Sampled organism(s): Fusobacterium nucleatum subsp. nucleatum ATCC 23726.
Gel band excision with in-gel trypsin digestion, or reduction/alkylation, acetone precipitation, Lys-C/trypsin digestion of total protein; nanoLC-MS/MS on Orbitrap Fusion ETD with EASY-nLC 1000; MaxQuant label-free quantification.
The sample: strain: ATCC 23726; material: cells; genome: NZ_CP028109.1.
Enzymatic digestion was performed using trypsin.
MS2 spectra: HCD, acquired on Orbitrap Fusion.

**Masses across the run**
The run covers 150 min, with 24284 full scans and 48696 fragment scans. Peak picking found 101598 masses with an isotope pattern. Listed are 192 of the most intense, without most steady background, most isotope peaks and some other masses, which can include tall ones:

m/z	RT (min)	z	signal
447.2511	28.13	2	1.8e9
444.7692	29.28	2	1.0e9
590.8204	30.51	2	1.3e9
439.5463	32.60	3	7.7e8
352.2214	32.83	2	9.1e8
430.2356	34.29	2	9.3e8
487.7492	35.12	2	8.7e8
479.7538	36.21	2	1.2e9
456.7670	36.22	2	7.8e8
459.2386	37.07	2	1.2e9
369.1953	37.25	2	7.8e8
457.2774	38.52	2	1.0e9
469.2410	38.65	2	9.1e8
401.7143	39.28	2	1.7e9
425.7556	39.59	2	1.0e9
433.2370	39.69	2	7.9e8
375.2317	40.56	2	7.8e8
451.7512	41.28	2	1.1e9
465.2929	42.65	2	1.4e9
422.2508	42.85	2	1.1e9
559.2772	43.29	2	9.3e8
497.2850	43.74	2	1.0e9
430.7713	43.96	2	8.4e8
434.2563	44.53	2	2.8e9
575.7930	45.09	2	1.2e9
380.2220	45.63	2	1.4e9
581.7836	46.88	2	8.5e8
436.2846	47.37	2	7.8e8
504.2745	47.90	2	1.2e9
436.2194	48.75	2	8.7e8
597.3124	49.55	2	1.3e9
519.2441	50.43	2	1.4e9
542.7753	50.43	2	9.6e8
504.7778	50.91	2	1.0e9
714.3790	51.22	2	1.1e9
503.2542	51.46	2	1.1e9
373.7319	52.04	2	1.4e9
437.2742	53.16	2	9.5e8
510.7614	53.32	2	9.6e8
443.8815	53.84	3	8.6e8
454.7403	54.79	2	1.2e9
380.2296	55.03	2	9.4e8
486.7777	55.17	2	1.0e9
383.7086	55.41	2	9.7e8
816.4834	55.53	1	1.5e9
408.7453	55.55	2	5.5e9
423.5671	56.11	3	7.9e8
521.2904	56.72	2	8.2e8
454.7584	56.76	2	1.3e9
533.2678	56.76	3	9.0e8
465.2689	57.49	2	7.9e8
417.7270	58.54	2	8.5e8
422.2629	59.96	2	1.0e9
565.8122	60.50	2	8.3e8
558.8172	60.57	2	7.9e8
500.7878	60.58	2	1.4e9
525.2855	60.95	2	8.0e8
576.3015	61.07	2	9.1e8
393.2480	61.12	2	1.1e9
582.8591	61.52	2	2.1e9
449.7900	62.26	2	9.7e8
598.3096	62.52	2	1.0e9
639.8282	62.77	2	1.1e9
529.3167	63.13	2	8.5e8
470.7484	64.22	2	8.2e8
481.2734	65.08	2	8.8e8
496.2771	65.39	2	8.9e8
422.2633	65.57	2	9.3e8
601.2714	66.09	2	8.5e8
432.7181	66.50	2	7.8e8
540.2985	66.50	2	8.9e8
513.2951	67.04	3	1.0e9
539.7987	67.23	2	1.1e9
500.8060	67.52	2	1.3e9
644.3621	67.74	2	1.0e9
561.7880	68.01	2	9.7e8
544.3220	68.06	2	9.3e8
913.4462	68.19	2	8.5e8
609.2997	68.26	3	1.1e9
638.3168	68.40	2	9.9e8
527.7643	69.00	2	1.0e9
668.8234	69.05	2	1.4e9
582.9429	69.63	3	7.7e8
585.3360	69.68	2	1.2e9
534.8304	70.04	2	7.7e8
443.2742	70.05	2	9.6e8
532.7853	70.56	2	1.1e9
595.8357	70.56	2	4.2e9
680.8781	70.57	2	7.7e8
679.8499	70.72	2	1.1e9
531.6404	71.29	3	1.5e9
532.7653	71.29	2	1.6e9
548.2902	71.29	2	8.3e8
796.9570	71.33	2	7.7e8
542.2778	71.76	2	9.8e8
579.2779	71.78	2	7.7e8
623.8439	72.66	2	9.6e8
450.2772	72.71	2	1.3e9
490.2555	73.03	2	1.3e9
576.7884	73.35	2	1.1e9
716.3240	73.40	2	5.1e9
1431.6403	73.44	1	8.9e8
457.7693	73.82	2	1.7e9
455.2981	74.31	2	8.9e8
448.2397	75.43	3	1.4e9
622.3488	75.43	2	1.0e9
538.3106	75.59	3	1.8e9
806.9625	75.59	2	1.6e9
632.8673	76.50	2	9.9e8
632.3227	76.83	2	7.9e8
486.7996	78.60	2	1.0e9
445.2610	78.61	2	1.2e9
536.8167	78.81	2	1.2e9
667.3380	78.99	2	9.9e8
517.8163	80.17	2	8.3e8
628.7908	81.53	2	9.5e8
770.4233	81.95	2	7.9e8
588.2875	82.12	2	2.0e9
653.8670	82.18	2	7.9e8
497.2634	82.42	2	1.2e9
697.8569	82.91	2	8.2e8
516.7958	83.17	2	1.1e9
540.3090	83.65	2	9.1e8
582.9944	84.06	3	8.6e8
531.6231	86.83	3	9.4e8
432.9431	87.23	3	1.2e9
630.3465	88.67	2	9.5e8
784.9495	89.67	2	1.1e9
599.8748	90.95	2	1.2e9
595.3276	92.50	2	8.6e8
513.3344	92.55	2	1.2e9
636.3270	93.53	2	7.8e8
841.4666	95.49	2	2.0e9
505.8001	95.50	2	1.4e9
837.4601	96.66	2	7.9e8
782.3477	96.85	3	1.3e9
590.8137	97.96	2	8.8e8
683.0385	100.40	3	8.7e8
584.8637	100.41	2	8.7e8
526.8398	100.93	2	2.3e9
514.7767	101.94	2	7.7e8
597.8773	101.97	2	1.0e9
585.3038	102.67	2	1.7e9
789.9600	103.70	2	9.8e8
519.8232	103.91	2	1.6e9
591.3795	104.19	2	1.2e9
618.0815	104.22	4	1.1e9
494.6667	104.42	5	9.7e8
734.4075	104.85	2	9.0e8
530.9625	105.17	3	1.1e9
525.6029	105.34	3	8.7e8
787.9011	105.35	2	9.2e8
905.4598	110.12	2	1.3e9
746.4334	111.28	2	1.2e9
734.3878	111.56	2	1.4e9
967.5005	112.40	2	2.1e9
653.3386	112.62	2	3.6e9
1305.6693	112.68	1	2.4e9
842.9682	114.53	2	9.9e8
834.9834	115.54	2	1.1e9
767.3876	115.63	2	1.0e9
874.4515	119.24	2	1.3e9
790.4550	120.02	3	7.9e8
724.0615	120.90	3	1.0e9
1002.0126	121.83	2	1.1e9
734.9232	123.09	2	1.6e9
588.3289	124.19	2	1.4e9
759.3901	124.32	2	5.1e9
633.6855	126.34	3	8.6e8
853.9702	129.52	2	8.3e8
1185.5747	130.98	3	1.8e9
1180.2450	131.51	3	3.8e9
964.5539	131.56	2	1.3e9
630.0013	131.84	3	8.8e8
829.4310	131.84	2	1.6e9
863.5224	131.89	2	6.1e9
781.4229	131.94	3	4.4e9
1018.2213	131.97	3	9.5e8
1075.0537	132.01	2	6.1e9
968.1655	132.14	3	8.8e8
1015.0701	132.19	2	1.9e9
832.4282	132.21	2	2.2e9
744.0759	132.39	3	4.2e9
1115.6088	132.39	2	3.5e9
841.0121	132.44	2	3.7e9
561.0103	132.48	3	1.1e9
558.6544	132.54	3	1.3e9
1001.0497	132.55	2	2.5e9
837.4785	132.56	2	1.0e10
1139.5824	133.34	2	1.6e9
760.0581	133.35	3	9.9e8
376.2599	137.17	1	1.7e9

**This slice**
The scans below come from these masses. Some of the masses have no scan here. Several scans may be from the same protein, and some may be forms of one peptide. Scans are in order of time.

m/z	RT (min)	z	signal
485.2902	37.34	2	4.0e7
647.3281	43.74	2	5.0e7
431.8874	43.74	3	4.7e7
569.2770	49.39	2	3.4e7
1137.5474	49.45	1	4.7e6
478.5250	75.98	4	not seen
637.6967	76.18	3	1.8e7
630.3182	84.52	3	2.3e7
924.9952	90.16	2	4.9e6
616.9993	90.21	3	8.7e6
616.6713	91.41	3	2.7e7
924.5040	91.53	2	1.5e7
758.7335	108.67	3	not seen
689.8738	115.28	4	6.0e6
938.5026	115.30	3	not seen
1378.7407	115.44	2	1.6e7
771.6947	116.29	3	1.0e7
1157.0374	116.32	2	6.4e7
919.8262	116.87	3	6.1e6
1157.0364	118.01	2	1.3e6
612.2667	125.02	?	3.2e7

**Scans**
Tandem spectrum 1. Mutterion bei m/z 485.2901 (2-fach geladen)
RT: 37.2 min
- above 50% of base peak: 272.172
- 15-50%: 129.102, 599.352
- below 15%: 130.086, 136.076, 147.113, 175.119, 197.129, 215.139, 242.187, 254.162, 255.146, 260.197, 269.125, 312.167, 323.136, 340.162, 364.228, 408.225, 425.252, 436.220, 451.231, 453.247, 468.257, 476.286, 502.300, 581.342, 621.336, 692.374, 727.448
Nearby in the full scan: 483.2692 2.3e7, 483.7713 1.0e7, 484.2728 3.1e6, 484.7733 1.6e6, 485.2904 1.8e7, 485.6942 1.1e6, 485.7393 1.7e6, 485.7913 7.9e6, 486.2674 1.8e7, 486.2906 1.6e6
Interpretation: KEINPQIK (90%)
Marked peaks: {"y1-H2O+": 129.102, "y1-NH3+": 130.086, "y1+": 147.113, "y2-H2O+": 242.187, "y2+": 260.197, "p-H2O++": 476.286, "y5+": 599.352, "b6-H2O+": 692.374}

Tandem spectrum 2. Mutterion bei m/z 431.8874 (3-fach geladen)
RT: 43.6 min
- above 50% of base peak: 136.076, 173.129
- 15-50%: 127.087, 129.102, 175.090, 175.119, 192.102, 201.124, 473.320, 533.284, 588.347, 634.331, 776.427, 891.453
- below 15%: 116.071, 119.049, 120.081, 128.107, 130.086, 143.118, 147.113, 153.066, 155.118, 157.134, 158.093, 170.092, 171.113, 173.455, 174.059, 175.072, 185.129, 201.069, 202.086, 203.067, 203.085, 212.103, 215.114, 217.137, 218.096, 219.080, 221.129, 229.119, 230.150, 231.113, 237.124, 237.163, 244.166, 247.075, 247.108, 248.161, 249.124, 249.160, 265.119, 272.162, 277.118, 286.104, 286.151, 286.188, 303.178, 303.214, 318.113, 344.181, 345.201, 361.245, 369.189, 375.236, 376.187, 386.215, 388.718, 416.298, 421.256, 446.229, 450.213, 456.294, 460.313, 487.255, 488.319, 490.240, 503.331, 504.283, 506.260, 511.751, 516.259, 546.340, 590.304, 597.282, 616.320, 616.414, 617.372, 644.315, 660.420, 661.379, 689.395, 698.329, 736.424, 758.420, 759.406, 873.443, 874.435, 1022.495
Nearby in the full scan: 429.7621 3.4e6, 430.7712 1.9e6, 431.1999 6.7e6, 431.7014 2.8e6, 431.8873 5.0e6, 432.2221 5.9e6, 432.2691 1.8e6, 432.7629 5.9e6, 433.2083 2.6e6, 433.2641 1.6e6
Interpretation: TVAMDSTDGLKR (99%)
Marked peaks: {"y1-NH3+": 158.093, "a2+": 173.129, "y1+": 175.119, "b2+": 201.124, "y4++": 237.163, "a3+": 244.166, "b3+": 272.162, "y2-NH3+": 286.188, "y2+": 303.214, "int. AMD": 318.113, "y6++": 345.201, "y7++": 388.718, "y3+": 416.298, "y8++": 446.229, "y4-NH3+": 456.294, "y4+": 473.320, "y9++": 511.751, "y5+": 588.347, "y6+": 689.395, "y7-H2O+": 758.420, "y7-NH3+": 759.406, "y7+": 776.427, "y8-H2O+": 873.443, "y8-NH3+": 874.435, "y8+": 891.453, "y9+": 1022.495}
Likely also present: KFEVITK (2+, m/z 432.76): y1+ 147.113, y2+ 248.161, y3+ 361.245, y4+ 460.313, b4+ 504.283, y6+ 736.424

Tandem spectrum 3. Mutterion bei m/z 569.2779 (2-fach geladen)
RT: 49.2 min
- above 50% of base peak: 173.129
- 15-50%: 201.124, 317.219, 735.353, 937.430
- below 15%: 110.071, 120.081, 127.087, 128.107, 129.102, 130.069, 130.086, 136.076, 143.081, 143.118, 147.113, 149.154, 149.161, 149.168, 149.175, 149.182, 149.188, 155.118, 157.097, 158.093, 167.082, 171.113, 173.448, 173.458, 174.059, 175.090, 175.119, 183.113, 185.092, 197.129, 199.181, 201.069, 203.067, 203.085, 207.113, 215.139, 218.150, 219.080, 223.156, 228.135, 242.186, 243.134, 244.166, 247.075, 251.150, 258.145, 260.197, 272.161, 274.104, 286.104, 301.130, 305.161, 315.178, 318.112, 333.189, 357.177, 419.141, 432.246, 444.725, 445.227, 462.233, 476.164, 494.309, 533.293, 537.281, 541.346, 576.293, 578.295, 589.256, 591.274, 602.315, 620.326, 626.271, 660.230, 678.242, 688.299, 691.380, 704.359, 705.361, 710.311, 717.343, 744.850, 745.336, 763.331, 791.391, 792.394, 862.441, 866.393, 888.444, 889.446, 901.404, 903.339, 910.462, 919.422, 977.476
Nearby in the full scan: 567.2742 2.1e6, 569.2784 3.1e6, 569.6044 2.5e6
Relative to scan 2, the neutral mass is about 156.10 Da lighter. Shared peaks include that scan's b2+ and b3+. Shifted by that mass: that scan's y2+ to 147.113 (y1+ here), y3+ to 260.197 (y2+ here), y4+ to 317.219 (y3+ here), y5+ to 432.246 (y4+ here), y6+ to 533.293 (y5+ here).
Interpretation: TVAMDSTDGLK (99%)
Marked peaks: {"y1-H2O+": 129.102, "y1-NH3+": 130.086, "int. VA-CO": 143.118, "y1+": 147.113, "int. VA": 171.113, "a2+": 173.129, "int. AM-CO": 175.090, "b2-H2O+": 183.113, "b2+": 201.124, "int. DS": 203.067, "int. AM": 203.085, "y2-H2O+": 242.186, "a3+": 244.166, "y5-H2O++": 258.145, "y2+": 260.197, "b3+": 272.161, "int. TDG": 274.104, "y3+": 317.219, "int. AMD": 318.112, "int. DSTD": 419.141, "y4+": 432.246, "y5+": 533.293, "y6-H2O+": 602.315, "y6+": 620.326, "b7-H2O+": 688.299, "y7-H2O+": 717.343, "y7+": 735.353, "y8+": 866.393, "y9-H2O+": 919.422, "y9+": 937.430}
Likely also present: MDPSLEEASR (2+, m/z 567.76): y1+ 175.119, b2+ 247.075, y3+ 333.189, y4+ 462.233, y5+ 591.274, y6+ 704.359, y7+ 791.391, y8+ 888.444

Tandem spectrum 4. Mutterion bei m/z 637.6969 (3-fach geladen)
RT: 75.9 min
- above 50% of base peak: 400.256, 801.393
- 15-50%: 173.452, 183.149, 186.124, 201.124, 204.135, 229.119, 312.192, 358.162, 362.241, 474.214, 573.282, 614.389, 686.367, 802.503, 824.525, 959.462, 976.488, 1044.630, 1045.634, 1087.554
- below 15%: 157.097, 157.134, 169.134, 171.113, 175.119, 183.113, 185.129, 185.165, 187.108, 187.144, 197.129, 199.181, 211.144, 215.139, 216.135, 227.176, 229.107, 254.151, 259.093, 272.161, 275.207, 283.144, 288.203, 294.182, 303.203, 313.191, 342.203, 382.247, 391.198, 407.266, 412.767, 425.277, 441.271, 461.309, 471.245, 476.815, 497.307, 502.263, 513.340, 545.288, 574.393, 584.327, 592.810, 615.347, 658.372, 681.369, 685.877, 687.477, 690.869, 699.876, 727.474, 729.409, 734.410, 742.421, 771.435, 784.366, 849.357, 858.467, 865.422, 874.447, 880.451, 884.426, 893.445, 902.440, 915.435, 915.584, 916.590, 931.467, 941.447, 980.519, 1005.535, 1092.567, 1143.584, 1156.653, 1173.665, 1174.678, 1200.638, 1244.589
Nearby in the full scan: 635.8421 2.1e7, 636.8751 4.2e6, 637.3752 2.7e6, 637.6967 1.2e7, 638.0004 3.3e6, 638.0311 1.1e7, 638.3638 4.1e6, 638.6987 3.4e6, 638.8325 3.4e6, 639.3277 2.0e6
Interpretation: RGMEVIDTGKPITIPVGK (99%)
Marked peaks: {"int. VG": 157.097, "int. PV-CO": 169.134, "int. PI-CO": 183.149, "y2-H2O+": 186.124, "y2-NH3+": 187.108, "int. IT-CO": 187.144, "int. PV": 197.129, "int. EV-CO": 201.124, "y2+": 204.135, "int. PI": 211.144, "int. IT": 215.139, "int. EV": 229.119, "int. PVG": 254.151, "int. PIT-H2O": 294.182, "y3+": 303.203, "int. PIT": 312.192, "int. EVI": 342.203, "y4-H2O+": 382.247, "y4+": 400.256, "y8++": 412.767, "int. PITI": 425.277, "b4+": 474.214, "y9++": 476.815, "y5+": 513.340, "a5+": 545.288, "b5+": 573.282, "b11++": 592.810, "y6+": 614.389, "a6+": 658.372, "b6+": 686.367, "b13-H2O++": 690.869, "b13++": 699.876, "y7+": 727.474, "b7-NH3+": 784.366, "b7+": 801.393, "y8+": 824.525, "a8+": 874.447, "b8-H2O+": 884.426, "b8+": 902.440, "a9+": 931.467, "b9-H2O+": 941.447, "b9+": 959.462, "b10+": 1087.554}

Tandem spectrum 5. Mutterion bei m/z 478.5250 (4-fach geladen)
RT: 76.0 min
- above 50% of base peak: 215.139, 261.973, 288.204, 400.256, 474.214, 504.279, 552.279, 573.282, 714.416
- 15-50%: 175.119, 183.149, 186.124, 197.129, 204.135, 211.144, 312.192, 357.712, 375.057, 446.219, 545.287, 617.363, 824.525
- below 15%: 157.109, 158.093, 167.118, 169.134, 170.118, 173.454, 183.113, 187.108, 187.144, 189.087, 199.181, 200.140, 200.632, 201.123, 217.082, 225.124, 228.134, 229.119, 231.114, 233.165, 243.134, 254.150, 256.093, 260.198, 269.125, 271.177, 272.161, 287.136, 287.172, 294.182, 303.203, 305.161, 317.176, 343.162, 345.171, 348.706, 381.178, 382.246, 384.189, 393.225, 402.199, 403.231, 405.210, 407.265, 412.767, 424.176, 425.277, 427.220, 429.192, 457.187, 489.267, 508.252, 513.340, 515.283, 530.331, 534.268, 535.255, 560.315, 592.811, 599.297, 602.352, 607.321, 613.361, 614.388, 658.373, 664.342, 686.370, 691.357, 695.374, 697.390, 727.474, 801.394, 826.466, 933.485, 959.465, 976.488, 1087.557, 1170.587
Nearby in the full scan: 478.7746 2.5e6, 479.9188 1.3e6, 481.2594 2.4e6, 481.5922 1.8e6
The same neutral mass as scan 4, at another charge and at about the same time. Recurring here: that scan's y2+, y3+, y4+, y5+, y6+, y7+, y8+ and y8++.
Interpretation: RGMEVIDTGKPITIPVGK (99%)
Marked peaks: {"y2-H2O+": 186.124, "y2-NH3+": 187.108, "y4++": 200.632, "y2+": 204.135, "int. PVG": 254.150, "int. TGK": 287.172, "int. PIT-H2O": 294.182, "y3+": 303.203, "int. PIT": 312.192, "a3+": 317.176, "b3+": 345.171, "y4-H2O+": 382.246, "y4+": 400.256, "int. DTGK": 402.199, "y8++": 412.767, "int. PITI": 425.277, "a4+": 446.219, "b4-NH3+": 457.187, "b4+": 474.214, "y5+": 513.340, "a5+": 545.287, "b5+": 573.282, "b11++": 592.811, "y12++": 613.361, "y6+": 614.388, "a6+": 658.373, "b6+": 686.370, "b13-NH3++": 691.357, "y7+": 727.474, "b7+": 801.394, "y8+": 824.525, "b9+": 959.465, "b10+": 1087.557}

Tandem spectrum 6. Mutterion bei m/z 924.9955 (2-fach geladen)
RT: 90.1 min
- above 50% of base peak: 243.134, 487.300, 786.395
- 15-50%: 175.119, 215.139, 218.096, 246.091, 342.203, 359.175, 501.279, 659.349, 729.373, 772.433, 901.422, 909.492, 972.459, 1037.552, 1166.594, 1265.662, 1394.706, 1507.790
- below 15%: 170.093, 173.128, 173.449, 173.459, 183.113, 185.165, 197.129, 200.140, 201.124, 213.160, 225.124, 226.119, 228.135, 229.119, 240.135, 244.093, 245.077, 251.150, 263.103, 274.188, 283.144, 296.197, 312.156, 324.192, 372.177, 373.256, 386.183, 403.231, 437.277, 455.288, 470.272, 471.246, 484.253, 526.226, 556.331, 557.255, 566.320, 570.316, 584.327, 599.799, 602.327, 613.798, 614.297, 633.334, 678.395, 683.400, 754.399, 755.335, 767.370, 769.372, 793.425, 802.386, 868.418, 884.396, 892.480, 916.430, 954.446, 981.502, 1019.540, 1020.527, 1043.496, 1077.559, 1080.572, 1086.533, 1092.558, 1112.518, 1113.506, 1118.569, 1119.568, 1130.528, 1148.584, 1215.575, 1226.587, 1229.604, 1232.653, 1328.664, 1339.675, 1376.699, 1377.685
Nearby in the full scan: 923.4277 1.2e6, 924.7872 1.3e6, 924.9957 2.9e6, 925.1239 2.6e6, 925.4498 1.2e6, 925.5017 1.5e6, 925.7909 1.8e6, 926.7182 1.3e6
Interpretation: ELVLEVEQHLGN(deam)NVVR (99%)
Marked peaks: {"y1+": 175.119, "int. LV-CO": 185.165, "int. EV-CO": 201.124, "int. LV": 213.160, "a2+": 215.139, "b2-H2O+": 225.124, "int. EV": 229.119, "b2+": 243.134, "int. HL": 251.150, "y2+": 274.188, "b3-H2O+": 324.192, "b3+": 342.203, "y3+": 373.256, "b4-H2O+": 437.277, "b4+": 455.288, "y4-NH3+": 470.272, "int. LEVE": 471.246, "y4+": 487.300, "b5-H2O+": 566.320, "b5+": 584.327, "y5+": 602.327, "y11++": 633.334, "y6+": 659.349, "b6+": 683.400, "y13++": 754.399, "y7+": 772.433, "y8+": 909.492, "y9-NH3+": 1020.527, "y9+": 1037.552, "b9+": 1077.559, "y10-H2O+": 1148.584, "y10+": 1166.594, "y11+": 1265.662, "y12-H2O+": 1376.699, "y12-NH3+": 1377.685, "y12+": 1394.706, "y13+": 1507.790}

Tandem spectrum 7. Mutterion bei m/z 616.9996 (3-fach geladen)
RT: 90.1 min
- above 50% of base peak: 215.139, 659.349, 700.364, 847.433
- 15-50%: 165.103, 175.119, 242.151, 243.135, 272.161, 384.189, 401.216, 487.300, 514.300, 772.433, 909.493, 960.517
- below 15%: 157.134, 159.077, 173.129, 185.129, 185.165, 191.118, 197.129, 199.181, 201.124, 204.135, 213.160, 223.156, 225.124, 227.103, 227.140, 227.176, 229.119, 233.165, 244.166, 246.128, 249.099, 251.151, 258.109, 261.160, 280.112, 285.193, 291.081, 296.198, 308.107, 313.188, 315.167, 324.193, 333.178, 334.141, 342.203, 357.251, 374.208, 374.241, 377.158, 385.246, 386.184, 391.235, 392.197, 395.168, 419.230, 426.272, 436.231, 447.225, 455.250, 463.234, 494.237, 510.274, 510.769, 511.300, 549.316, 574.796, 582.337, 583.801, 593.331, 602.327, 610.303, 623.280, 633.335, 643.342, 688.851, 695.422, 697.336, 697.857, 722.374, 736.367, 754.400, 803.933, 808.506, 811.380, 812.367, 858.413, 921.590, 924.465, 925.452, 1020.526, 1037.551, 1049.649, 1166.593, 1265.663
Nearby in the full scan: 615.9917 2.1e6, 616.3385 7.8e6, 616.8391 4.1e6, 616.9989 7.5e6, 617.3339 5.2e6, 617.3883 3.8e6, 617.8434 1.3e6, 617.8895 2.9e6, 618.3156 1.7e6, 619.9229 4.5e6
The same neutral mass as scan 6, in a different charge state and at about the same time. Shared peaks include scan 6's y6+, y7+, y8+, y9+, y10+, y11+, y11++ and y13++.
Interpretation: ELVLEVEQHLGN(deam)NVVR (98%)
Marked peaks: {"y1+": 175.119, "a2+": 215.139, "b2-H2O+": 225.124, "b2+": 243.135, "int. NVV": 313.188, "b3-H2O+": 324.193, "b3+": 342.203, "int. EQH-H2O": 377.158, "int. EQH": 395.168, "int. QHLG": 436.231, "y8++": 455.250, "y4+": 487.300, "int. VEQH": 494.237, "y9-NH3++": 510.769, "y10-H2O++": 574.796, "y10++": 583.801, "y5+": 602.327, "y11++": 633.335, "y6+": 659.349, "y12-H2O++": 688.851, "y12++": 697.857, "y13++": 754.400, "y7+": 772.433, "y14++": 803.933, "y8+": 909.493, "y9-NH3+": 1020.526, "y9+": 1037.551, "y10+": 1166.593, "y11+": 1265.663}

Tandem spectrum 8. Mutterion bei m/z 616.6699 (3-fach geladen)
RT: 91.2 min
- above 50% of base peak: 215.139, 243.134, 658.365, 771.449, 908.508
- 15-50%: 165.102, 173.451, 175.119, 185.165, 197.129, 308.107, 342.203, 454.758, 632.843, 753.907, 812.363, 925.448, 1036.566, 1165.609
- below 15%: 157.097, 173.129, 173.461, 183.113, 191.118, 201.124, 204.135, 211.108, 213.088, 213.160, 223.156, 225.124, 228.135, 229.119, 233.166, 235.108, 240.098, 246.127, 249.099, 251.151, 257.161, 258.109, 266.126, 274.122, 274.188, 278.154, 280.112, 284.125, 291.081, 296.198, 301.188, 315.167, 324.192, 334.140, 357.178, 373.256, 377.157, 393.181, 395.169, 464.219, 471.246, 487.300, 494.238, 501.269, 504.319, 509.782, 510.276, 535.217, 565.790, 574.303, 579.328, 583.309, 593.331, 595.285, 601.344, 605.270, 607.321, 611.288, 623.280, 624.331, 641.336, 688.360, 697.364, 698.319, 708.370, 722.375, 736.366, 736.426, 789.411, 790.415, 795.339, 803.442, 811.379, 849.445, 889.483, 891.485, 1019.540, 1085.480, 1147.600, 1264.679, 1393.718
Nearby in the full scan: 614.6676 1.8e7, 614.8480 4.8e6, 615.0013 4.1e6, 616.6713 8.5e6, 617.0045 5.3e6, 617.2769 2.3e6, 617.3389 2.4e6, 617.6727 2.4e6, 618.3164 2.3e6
Relative to scan 6, this peptide measures about 0.99 Da lighter. Recurring here: that scan's b2+, b3+, y1+, y2+, y3+ and y4+. Moved by the same mass: scan 6's y5+ to 601.344, y6+ to 658.365, y7+ to 771.449, y8+ to 908.508, y9+ to 1036.566.
Interpretation: ELVLEVEQHLGNNVVR (99%)
Marked peaks: {"y1+": 175.119, "int. LV-CO": 185.165, "int. EV-CO": 201.124, "int. EV-H2O": 211.108, "int. LV": 213.160, "a2+": 215.139, "int. HL-CO": 223.156, "b2-H2O+": 225.124, "int. EV": 229.119, "int. EQ-H2O": 240.098, "b2+": 243.134, "int. HL": 251.151, "y2-NH3+": 257.161, "int. EQ": 258.109, "int. QH": 266.126, "y2+": 274.188, "b3-H2O+": 324.192, "b3+": 342.203, "int. VEQ": 357.178, "y3+": 373.256, "int. EQH-H2O": 377.157, "int. EQH": 395.169, "y8++": 454.758, "int. LEVE": 471.246, "y4+": 487.300, "int. VEQH": 494.238, "y9-NH3++": 510.276, "y10-H2O++": 574.303, "y10++": 583.309, "y5+": 601.344, "b11++": 624.331, "y11++": 632.843, "y6-NH3+": 641.336, "y6+": 658.365, "y12-H2O++": 688.360, "y12++": 697.364, "y13++": 753.907, "y7+": 771.449, "y14++": 803.442, "y8-NH3+": 891.485, "y8+": 908.508, "y9-NH3+": 1019.540, "y9+": 1036.566, "y10-H2O+": 1147.600, "y10+": 1165.609, "y11+": 1264.679, "y12+": 1393.718}

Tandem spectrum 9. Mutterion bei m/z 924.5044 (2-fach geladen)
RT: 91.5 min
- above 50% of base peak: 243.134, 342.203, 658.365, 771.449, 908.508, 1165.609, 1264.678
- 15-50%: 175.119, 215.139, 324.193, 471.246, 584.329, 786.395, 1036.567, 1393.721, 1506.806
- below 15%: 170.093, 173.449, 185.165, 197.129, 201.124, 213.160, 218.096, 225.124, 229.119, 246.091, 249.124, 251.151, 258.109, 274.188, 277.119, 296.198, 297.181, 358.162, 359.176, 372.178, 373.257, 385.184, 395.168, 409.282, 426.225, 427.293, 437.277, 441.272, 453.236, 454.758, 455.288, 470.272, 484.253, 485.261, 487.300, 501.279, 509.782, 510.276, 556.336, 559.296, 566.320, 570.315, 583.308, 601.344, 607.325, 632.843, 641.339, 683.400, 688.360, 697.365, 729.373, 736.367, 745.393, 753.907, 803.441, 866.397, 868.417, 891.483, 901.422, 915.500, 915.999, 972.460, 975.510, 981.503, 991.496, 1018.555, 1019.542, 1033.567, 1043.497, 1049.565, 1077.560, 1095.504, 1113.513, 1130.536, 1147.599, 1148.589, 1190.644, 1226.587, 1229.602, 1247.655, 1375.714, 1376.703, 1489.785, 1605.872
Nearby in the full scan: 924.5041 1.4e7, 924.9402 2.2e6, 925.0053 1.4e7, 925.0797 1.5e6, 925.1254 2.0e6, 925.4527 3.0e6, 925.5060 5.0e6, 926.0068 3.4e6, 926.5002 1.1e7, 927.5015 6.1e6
Same neutral mass as scan 8, at another charge and at about the same time. Recurring here: scan 8's y10+, y10++, y11+, y11++, y12+, y12++, y13++ and y14++.
Interpretation: ELVLEVEQHLGNNVVR (99%)
Marked peaks: {"y1+": 175.119, "int. LV-CO": 185.165, "int. EV-CO": 201.124, "int. LV": 213.160, "a2+": 215.139, "b2-H2O+": 225.124, "int. EV": 229.119, "b2+": 243.134, "int. HL": 251.151, "int. EQ": 258.109, "y2+": 274.188, "b3-H2O+": 324.193, "b3+": 342.203, "int. EVE": 358.162, "y3+": 373.257, "int. GNNV": 385.184, "int. EQH": 395.168, "a4+": 427.293, "b4-H2O+": 437.277, "int. VLEV": 441.272, "y8++": 454.758, "b4+": 455.288, "y4-NH3+": 470.272, "int. LEVE": 471.246, "y4+": 487.300, "y9-NH3++": 510.276, "a5+": 556.336, "b5-H2O+": 566.320, "y10++": 583.308, "b5+": 584.329, "y5+": 601.344, "y11++": 632.843, "y6-NH3+": 641.339, "y6+": 658.365, "b6+": 683.400, "y12-H2O++": 688.360, "y12++": 697.365, "b13-H2O++": 729.373, "y13-NH3++": 745.393, "y13++": 753.907, "y7+": 771.449, "y14++": 803.441, "y8-NH3+": 891.483, "y8+": 908.508, "p-H2O++": 915.500, "p-NH3++": 915.999, "y9-NH3+": 1019.542, "y9+": 1036.567, "a9+": 1049.565, "b9+": 1077.560, "y10-H2O+": 1147.599, "y10-NH3+": 1148.589, "y10+": 1165.609, "b10+": 1190.644, "b11+": 1247.655, "y11+": 1264.678, "y12-H2O+": 1375.714, "y12-NH3+": 1376.703, "y12+": 1393.721, "y13-NH3+": 1489.785, "y13+": 1506.806, "y14+": 1605.872}

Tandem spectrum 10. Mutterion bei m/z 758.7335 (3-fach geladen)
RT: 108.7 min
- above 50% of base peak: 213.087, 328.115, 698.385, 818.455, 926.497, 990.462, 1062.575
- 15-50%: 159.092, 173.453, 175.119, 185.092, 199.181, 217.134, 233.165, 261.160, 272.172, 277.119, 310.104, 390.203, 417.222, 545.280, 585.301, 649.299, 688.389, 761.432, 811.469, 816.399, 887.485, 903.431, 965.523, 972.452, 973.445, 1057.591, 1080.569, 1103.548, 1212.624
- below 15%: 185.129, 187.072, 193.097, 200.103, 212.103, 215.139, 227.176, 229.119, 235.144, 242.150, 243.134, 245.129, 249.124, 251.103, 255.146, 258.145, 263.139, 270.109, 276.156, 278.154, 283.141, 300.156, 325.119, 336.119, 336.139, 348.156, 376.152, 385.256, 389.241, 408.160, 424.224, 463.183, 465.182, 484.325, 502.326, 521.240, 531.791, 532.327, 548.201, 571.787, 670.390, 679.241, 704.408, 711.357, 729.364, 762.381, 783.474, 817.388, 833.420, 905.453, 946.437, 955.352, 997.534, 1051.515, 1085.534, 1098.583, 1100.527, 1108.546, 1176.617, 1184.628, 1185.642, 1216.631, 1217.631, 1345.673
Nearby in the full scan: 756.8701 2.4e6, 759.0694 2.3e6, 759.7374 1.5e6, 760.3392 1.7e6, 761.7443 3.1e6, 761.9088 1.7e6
Interpretation: DRDVVLIDATNPFGGGYVLPR (99%)
Marked peaks: {"y1+": 175.119, "y2-NH3+": 255.146, "y2+": 272.172, "int. IDA": 300.156, "y3+": 385.256, "y4+": 484.325, "y10++": 531.791, "b5+": 585.301, "a6+": 670.390, "b6+": 698.385, "y6+": 704.408, "y7+": 761.432, "a7+": 783.474, "b7+": 811.469, "y8+": 818.455, "b8+": 926.497, "y9+": 965.523, "b9+": 997.534, "y10+": 1062.575, "b10-H2O+": 1080.569, "b10+": 1098.583, "y11+": 1176.617, "a11+": 1184.628, "b11+": 1212.624}

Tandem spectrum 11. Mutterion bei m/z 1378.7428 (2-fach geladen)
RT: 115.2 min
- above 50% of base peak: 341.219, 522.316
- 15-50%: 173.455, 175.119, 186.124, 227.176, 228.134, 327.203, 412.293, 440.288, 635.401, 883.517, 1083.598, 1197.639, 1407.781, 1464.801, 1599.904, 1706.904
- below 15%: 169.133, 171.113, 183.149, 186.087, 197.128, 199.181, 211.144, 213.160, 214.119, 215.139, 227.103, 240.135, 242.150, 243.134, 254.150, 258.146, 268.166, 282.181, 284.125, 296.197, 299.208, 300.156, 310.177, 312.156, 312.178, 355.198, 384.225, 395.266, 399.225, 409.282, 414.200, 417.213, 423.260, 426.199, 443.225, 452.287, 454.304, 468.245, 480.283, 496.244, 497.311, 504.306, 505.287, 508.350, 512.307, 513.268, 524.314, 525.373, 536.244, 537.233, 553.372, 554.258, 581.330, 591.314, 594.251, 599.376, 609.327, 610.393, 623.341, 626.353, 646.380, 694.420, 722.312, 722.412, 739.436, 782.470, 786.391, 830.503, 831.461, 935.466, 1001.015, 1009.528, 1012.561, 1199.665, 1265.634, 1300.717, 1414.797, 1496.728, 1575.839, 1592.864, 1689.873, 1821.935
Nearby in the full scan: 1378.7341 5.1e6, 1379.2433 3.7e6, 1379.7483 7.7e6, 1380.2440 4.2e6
Interpretation: ILNVLGEPVDNQGPLNAETFLPIHR (50%); or ILNVLGEPVDNQGPINAETFLPIHR (50%)
Marked peaks under the best match: {"int. PV-CO": 169.133, "int. LG": 171.113, "y1+": 175.119, "int. PL-CO": 183.149, "int. QG": 186.087, "int. NV-CO": 186.124, "int. PV": 197.128, "a2+": 199.181, "int. PL": 211.144, "int. VL": 213.160, "int. NV": 214.119, "int. EP": 227.103, "b2+": 227.176, "int. LN": 228.134, "int. GPL": 268.166, "int. GEP": 284.125, "int. LGE": 300.156, "int. PVD": 312.156, "y2+": 312.178, "int. LNV": 327.203, "b3+": 341.219, "int. NVLG": 384.225, "int. VLGE": 399.225, "a4+": 412.293, "b4-NH3+": 423.260, "int. PVDN": 426.199, "b4+": 440.288, "y4-H2O+": 504.306, "y4-NH3+": 505.287, "y4+": 522.316, "b5+": 553.372, "int. PVDNQ": 554.258, "b6+": 610.393, "y5+": 635.401, "b7-NH3+": 722.412, "b7+": 739.436, "y6+": 782.470, "y7+": 883.517, "y18-NH3++": 1001.015, "y18++": 1009.528, "y8+": 1012.561, "y9+": 1083.598, "y10+": 1197.639, "y12+": 1407.781, "y13+": 1464.801, "y14-NH3+": 1575.839, "y14+": 1592.864, "y15-NH3+": 1689.873, "y15+": 1706.904, "y16+": 1821.935}

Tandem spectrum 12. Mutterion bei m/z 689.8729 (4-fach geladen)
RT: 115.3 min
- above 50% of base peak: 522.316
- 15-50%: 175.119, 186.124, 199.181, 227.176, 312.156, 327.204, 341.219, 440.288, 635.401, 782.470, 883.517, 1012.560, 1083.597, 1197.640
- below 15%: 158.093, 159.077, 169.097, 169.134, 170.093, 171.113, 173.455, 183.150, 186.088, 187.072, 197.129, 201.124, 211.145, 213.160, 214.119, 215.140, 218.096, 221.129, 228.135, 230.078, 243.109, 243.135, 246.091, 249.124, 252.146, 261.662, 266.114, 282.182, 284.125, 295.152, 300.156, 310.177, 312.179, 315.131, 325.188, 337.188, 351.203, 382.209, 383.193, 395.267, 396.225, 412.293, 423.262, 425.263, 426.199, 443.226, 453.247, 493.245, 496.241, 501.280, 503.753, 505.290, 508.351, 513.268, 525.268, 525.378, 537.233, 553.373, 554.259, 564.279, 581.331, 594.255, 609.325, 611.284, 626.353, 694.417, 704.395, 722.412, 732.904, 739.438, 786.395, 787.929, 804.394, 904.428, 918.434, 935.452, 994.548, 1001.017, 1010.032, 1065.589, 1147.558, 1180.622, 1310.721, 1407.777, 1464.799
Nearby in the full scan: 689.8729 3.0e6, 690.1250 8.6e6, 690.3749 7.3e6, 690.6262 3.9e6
Interpretation: ILNVLGEPVDNQGPLNAETFLPIHR (50%); or ILNVLGEPVDNQGPINAETFLPIHR (50%)
Marked peaks under the best match: {"y1-NH3+": 158.093, "int. GE-CO": 159.077, "int. PV-CO": 169.134, "int. LG": 171.113, "y1+": 175.119, "int. PL-CO": 183.150, "int. QG": 186.088, "int. NV-CO": 186.124, "int. GE": 187.072, "int. PV": 197.129, "a2+": 199.181, "int. PL": 211.145, "int. VL": 213.160, "int. NV": 214.119, "int. TF-CO": 221.129, "b2+": 227.176, "int. LN": 228.135, "int. DN": 230.078, "int. NQ": 243.109, "int. TF": 249.124, "y4++": 261.662, "int. GEP-H2O": 266.114, "int. GEP": 284.125, "y2-NH3+": 295.152, "int. LGE": 300.156, "int. PVD": 312.156, "y2+": 312.179, "int. NAE": 315.131, "int. PLN": 325.188, "int. LNV": 327.204, "b3+": 341.219, "int. GPLN": 382.209, "int. GEPV": 383.193, "int. QGPL": 396.225, "a4+": 412.293, "b4-NH3+": 423.262, "y3+": 425.263, "int. PVDN": 426.199, "b4+": 440.288, "y4-NH3+": 505.290, "y4+": 522.316, "int. PLNAE": 525.268, "a5+": 525.378, "b5+": 553.373, "int. PVDNQ": 554.259, "int. PVDNQG": 611.284, "y5+": 635.401, "y12++": 704.395, "b7-NH3+": 722.412, "y13++": 732.904, "b7+": 739.438, "y6+": 782.470, "y14-H2O++": 787.929, "y7+": 883.517, "y8-H2O+": 994.548, "y18-NH3++": 1001.017, "y8+": 1012.560, "y9-H2O+": 1065.589, "y9+": 1083.597, "y10-NH3+": 1180.622, "y10+": 1197.640, "y11+": 1310.721, "y12+": 1407.777, "y13+": 1464.799}

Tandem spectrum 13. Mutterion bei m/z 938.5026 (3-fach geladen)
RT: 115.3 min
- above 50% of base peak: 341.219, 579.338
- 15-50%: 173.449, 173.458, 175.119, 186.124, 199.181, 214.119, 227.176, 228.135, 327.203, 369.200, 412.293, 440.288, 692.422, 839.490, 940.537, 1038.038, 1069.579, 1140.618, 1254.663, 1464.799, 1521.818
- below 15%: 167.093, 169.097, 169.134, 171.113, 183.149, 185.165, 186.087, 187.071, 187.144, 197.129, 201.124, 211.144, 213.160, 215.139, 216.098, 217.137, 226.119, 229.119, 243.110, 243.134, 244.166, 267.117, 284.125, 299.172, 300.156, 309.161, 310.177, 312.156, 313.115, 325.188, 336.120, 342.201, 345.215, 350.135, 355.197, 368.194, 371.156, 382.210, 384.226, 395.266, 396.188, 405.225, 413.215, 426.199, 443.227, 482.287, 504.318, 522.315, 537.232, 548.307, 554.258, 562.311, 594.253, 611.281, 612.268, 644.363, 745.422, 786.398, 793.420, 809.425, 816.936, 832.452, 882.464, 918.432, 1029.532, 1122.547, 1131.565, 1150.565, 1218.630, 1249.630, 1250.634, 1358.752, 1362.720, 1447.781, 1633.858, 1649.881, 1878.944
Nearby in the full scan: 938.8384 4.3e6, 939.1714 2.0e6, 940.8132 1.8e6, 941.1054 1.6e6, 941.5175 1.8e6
Interpretation: ILNVLGEPVDNQGPLNAETFLPIH(cam)R (45%); or ILNVLGEPVDNQGPINAETFLPIH(cam)R (45%)
Marked peaks under the best match: {"int. PV-CO": 169.134, "int. LG": 171.113, "y1+": 175.119, "int. PL-CO": 183.149, "int. VL-CO": 185.165, "int. QG": 186.087, "int. NV-CO": 186.124, "int. GE": 187.071, "int. PV": 197.129, "a2+": 199.181, "int. PL": 211.144, "int. VL": 213.160, "int. NV": 214.119, "b2+": 227.176, "int. LN": 228.135, "int. NQ": 243.110, "int. GEP": 284.125, "int. LNA": 299.172, "int. LGE": 300.156, "int. PVD": 312.156, "int. PLN": 325.188, "int. LNV": 327.203, "b3+": 341.219, "y2+": 369.200, "int. GPLN": 382.210, "int. NVLG": 384.226, "int. PIH(cam)": 405.225, "a4+": 412.293, "int. PVDN": 426.199, "b4+": 440.288, "y3+": 482.287, "int. PVDNQ": 554.258, "y4-NH3+": 562.311, "y4+": 579.338, "int. PVDNQG": 611.281, "y5+": 692.422, "y14-NH3++": 816.936, "y6+": 839.490, "y15++": 882.464, "y7+": 940.537, "y18-NH3++": 1029.532, "y18++": 1038.038, "y8+": 1069.579, "y9+": 1140.618, "y10+": 1254.663, "y12-NH3+": 1447.781, "y12+": 1464.799, "y13+": 1521.818, "y14+": 1649.881, "y16+": 1878.944}

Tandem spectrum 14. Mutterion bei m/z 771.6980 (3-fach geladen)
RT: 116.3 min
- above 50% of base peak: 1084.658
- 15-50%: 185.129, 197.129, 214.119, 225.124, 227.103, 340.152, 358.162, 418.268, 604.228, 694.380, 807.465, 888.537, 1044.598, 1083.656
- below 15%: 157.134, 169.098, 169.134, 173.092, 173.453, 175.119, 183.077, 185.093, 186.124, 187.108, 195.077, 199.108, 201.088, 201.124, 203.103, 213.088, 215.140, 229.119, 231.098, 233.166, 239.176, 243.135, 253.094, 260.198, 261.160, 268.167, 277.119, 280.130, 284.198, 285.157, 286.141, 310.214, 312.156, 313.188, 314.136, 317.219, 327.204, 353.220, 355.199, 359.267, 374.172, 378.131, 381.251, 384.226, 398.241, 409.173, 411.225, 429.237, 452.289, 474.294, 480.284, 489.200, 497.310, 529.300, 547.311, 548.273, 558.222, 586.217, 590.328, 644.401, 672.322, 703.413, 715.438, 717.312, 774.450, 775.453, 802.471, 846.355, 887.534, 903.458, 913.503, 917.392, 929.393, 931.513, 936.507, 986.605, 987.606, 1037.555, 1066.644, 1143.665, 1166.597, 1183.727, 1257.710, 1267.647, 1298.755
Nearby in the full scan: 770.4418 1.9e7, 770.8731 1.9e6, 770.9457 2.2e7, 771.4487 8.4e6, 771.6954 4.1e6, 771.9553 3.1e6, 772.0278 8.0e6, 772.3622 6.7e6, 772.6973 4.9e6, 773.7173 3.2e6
Interpretation: EAPEFDDLETETEIFETGIK (99%)
Marked peaks: {"a2+": 173.092, "b2-H2O+": 183.077, "b2+": 201.088, "y4-NH3++": 201.124, "y2+": 260.198, "b3-H2O+": 280.130, "y3+": 317.219, "b4-H2O+": 409.173, "y4+": 418.268, "y5-H2O+": 529.300, "y5+": 547.311, "y6+": 694.380, "y7+": 807.465, "b8+": 917.392, "y8+": 936.507, "y9+": 1037.555, "y10+": 1166.597, "y11+": 1267.647}
Likely also present: ELDVPVIALSQLSR (2+, m/z 770.44): y1+ 175.119, b2+ 243.135, b3+ 358.162, y5+ 590.328, y6+ 703.413, y7+ 774.450, y8+ 887.534, y9+ 986.605, y10+ 1083.656

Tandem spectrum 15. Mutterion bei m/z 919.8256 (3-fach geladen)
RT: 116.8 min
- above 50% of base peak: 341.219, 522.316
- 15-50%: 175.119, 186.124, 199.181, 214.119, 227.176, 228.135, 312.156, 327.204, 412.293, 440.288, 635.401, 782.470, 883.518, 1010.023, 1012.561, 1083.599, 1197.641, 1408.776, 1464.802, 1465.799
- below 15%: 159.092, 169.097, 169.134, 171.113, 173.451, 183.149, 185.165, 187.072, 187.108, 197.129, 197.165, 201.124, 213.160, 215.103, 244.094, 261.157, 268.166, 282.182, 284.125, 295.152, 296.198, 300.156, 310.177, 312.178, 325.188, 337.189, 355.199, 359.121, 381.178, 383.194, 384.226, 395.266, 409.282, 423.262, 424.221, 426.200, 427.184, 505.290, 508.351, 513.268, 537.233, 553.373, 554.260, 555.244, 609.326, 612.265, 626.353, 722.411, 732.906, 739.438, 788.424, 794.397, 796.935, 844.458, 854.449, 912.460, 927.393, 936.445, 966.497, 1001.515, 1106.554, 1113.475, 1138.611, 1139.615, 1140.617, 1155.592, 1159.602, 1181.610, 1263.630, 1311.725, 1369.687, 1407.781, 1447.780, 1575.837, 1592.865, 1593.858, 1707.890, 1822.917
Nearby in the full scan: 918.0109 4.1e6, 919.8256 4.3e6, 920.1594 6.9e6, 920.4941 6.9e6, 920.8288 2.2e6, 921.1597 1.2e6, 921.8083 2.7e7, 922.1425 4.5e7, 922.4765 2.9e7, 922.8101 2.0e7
Interpretation: ILNVLGEPVDN(deam)QGPLNAETFLPIHR (50%); or ILNVLGEPVDN(deam)QGPINAETFLPIHR (50%)
Marked peaks under the best match: {"int. PV-CO": 169.134, "int. LG": 171.113, "y1+": 175.119, "int. VL-CO": 185.165, "int. NV-CO": 186.124, "int. GE": 187.072, "int. VD-CO": 187.108, "int. PV": 197.129, "a2+": 199.181, "int. VL": 213.160, "int. NV": 214.119, "int. VD": 215.103, "b2+": 227.176, "int. LN": 228.135, "int. N(deam)Q": 244.094, "int. GPL": 268.166, "int. GEP": 284.125, "y2-NH3+": 295.152, "int. LGE": 300.156, "int. PVD": 312.156, "y2+": 312.178, "int. PLN": 325.188, "int. LNV": 327.204, "b3+": 341.219, "int. DN(deam)Q": 359.121, "int. GEPV": 383.194, "int. NVLG": 384.226, "a4+": 412.293, "b4-NH3+": 423.262, "int. PVDN(deam)": 427.184, "b4+": 440.288, "y4-NH3+": 505.290, "y4+": 522.316, "b5+": 553.373, "int. PVDN(deam)Q": 555.244, "int. PVDN(deam)QG": 612.265, "y5+": 635.401, "b7-NH3+": 722.411, "y13++": 732.906, "b7+": 739.438, "y6+": 782.470, "y14-NH3++": 788.424, "y14++": 796.935, "y15++": 854.449, "y7+": 883.518, "y18-NH3++": 1001.515, "y18++": 1010.023, "y8+": 1012.561, "y9+": 1083.599, "y21++": 1159.602, "y10+": 1197.641, "y12+": 1407.781, "y12+ iso1": 1408.776, "y13-NH3+": 1447.780, "y13+": 1464.802, "y13+ iso1": 1465.799, "y14-NH3+": 1575.837, "y14+": 1592.865, "y14+ iso1": 1593.858, "y15+": 1707.890, "y16+": 1822.917}

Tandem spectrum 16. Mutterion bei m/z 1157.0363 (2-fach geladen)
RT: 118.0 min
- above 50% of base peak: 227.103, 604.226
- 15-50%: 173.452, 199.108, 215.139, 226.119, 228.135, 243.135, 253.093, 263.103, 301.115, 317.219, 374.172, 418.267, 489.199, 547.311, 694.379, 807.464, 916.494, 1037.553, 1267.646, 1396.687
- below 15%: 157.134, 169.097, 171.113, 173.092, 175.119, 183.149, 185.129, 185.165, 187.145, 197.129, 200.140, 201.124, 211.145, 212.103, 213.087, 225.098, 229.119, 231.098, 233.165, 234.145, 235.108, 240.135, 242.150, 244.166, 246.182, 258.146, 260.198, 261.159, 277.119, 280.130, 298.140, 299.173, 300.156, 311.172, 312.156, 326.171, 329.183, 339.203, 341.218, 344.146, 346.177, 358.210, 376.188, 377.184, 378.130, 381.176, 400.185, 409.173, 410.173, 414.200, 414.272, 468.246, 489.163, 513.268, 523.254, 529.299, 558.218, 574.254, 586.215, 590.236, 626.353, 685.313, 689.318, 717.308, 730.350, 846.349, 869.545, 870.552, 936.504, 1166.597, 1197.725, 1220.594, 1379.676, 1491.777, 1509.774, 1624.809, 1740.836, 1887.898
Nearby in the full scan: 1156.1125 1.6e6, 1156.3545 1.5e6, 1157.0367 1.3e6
The same neutral mass as scan 14, in a different charge state, but 2 min later. Shared peaks include that scan's y4+, y5+, y6+, y7+, y8+, y9+, y10+ and y11+.
Interpretation: EAPEFDDLETETEIFETGIK (99%)
Marked peaks: {"a2+": 173.092, "y2+": 260.198, "b3-H2O+": 280.130, "b3+": 298.140, "y3+": 317.219, "int. DDL": 344.146, "int. PEF": 374.172, "int. FDD": 378.130, "b4-H2O+": 409.173, "y4+": 418.267, "int. PEFD": 489.199, "y5-H2O+": 529.299, "y5+": 547.311, "b5+": 574.254, "int. PEFDD": 604.226, "y6+": 694.379, "int. PEFDDL": 717.308, "y7+": 807.464, "y8+": 936.504, "y9+": 1037.553, "y10+": 1166.597, "y11+": 1267.646, "y12+": 1396.687, "y13+": 1509.774, "y14+": 1624.809}

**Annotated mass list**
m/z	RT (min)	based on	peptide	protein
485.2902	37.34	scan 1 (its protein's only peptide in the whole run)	KEINPQIK	Replication protein (A0A3P1VJY3) (rests on one peptide)
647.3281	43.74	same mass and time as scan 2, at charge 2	TVAMDSTDGLKR	atpD
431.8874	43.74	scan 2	TVAMDSTDGLKR	atpD
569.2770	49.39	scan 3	TVAMDSTDGLK	atpD
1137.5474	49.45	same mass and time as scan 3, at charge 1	TVAMDSTDGLK	atpD
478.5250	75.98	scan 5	RGMEVIDTGKPITIPVGK	atpD
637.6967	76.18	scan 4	RGMEVIDTGKPITIPVGK	atpD
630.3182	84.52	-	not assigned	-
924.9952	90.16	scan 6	ELVLEVEQHLGN(deam)NVVR	atpD
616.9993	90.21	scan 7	ELVLEVEQHLGN(deam)NVVR	atpD
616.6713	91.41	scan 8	ELVLEVEQHLGNNVVR	atpD
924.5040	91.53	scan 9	ELVLEVEQHLGNNVVR	atpD
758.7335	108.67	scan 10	DRDVVLIDATNPFGGGYVLPR	lpxK
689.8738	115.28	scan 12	ILNVLGEPVDNQGPLNAETFLPIHR (I or L uncertain)	atpD
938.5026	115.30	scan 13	ILNVLGEPVDNQGPLNAETFLPIH(cam)R (I or L uncertain)	atpD
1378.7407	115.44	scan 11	ILNVLGEPVDNQGPLNAETFLPIHR (I or L uncertain)	atpD
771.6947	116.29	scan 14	EAPEFDDLETETEIFETGIK	atpD
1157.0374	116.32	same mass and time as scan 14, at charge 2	EAPEFDDLETETEIFETGIK	atpD
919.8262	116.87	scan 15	ILNVLGEPVDN(deam)QGPLNAETFLPIHR (I or L uncertain)	atpD
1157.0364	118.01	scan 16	EAPEFDDLETETEIFETGIK	atpD
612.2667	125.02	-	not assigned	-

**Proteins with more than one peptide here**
- Scans 2, 3, 4, 5, 6, 7, 8, 9, 11, 12, 13, 14, 15 and 16: 6 peptides of ATP synthase subunit beta (atpD, Q8RGE2). These scans cover residues 37-81 and 87-131 of its 462 residues.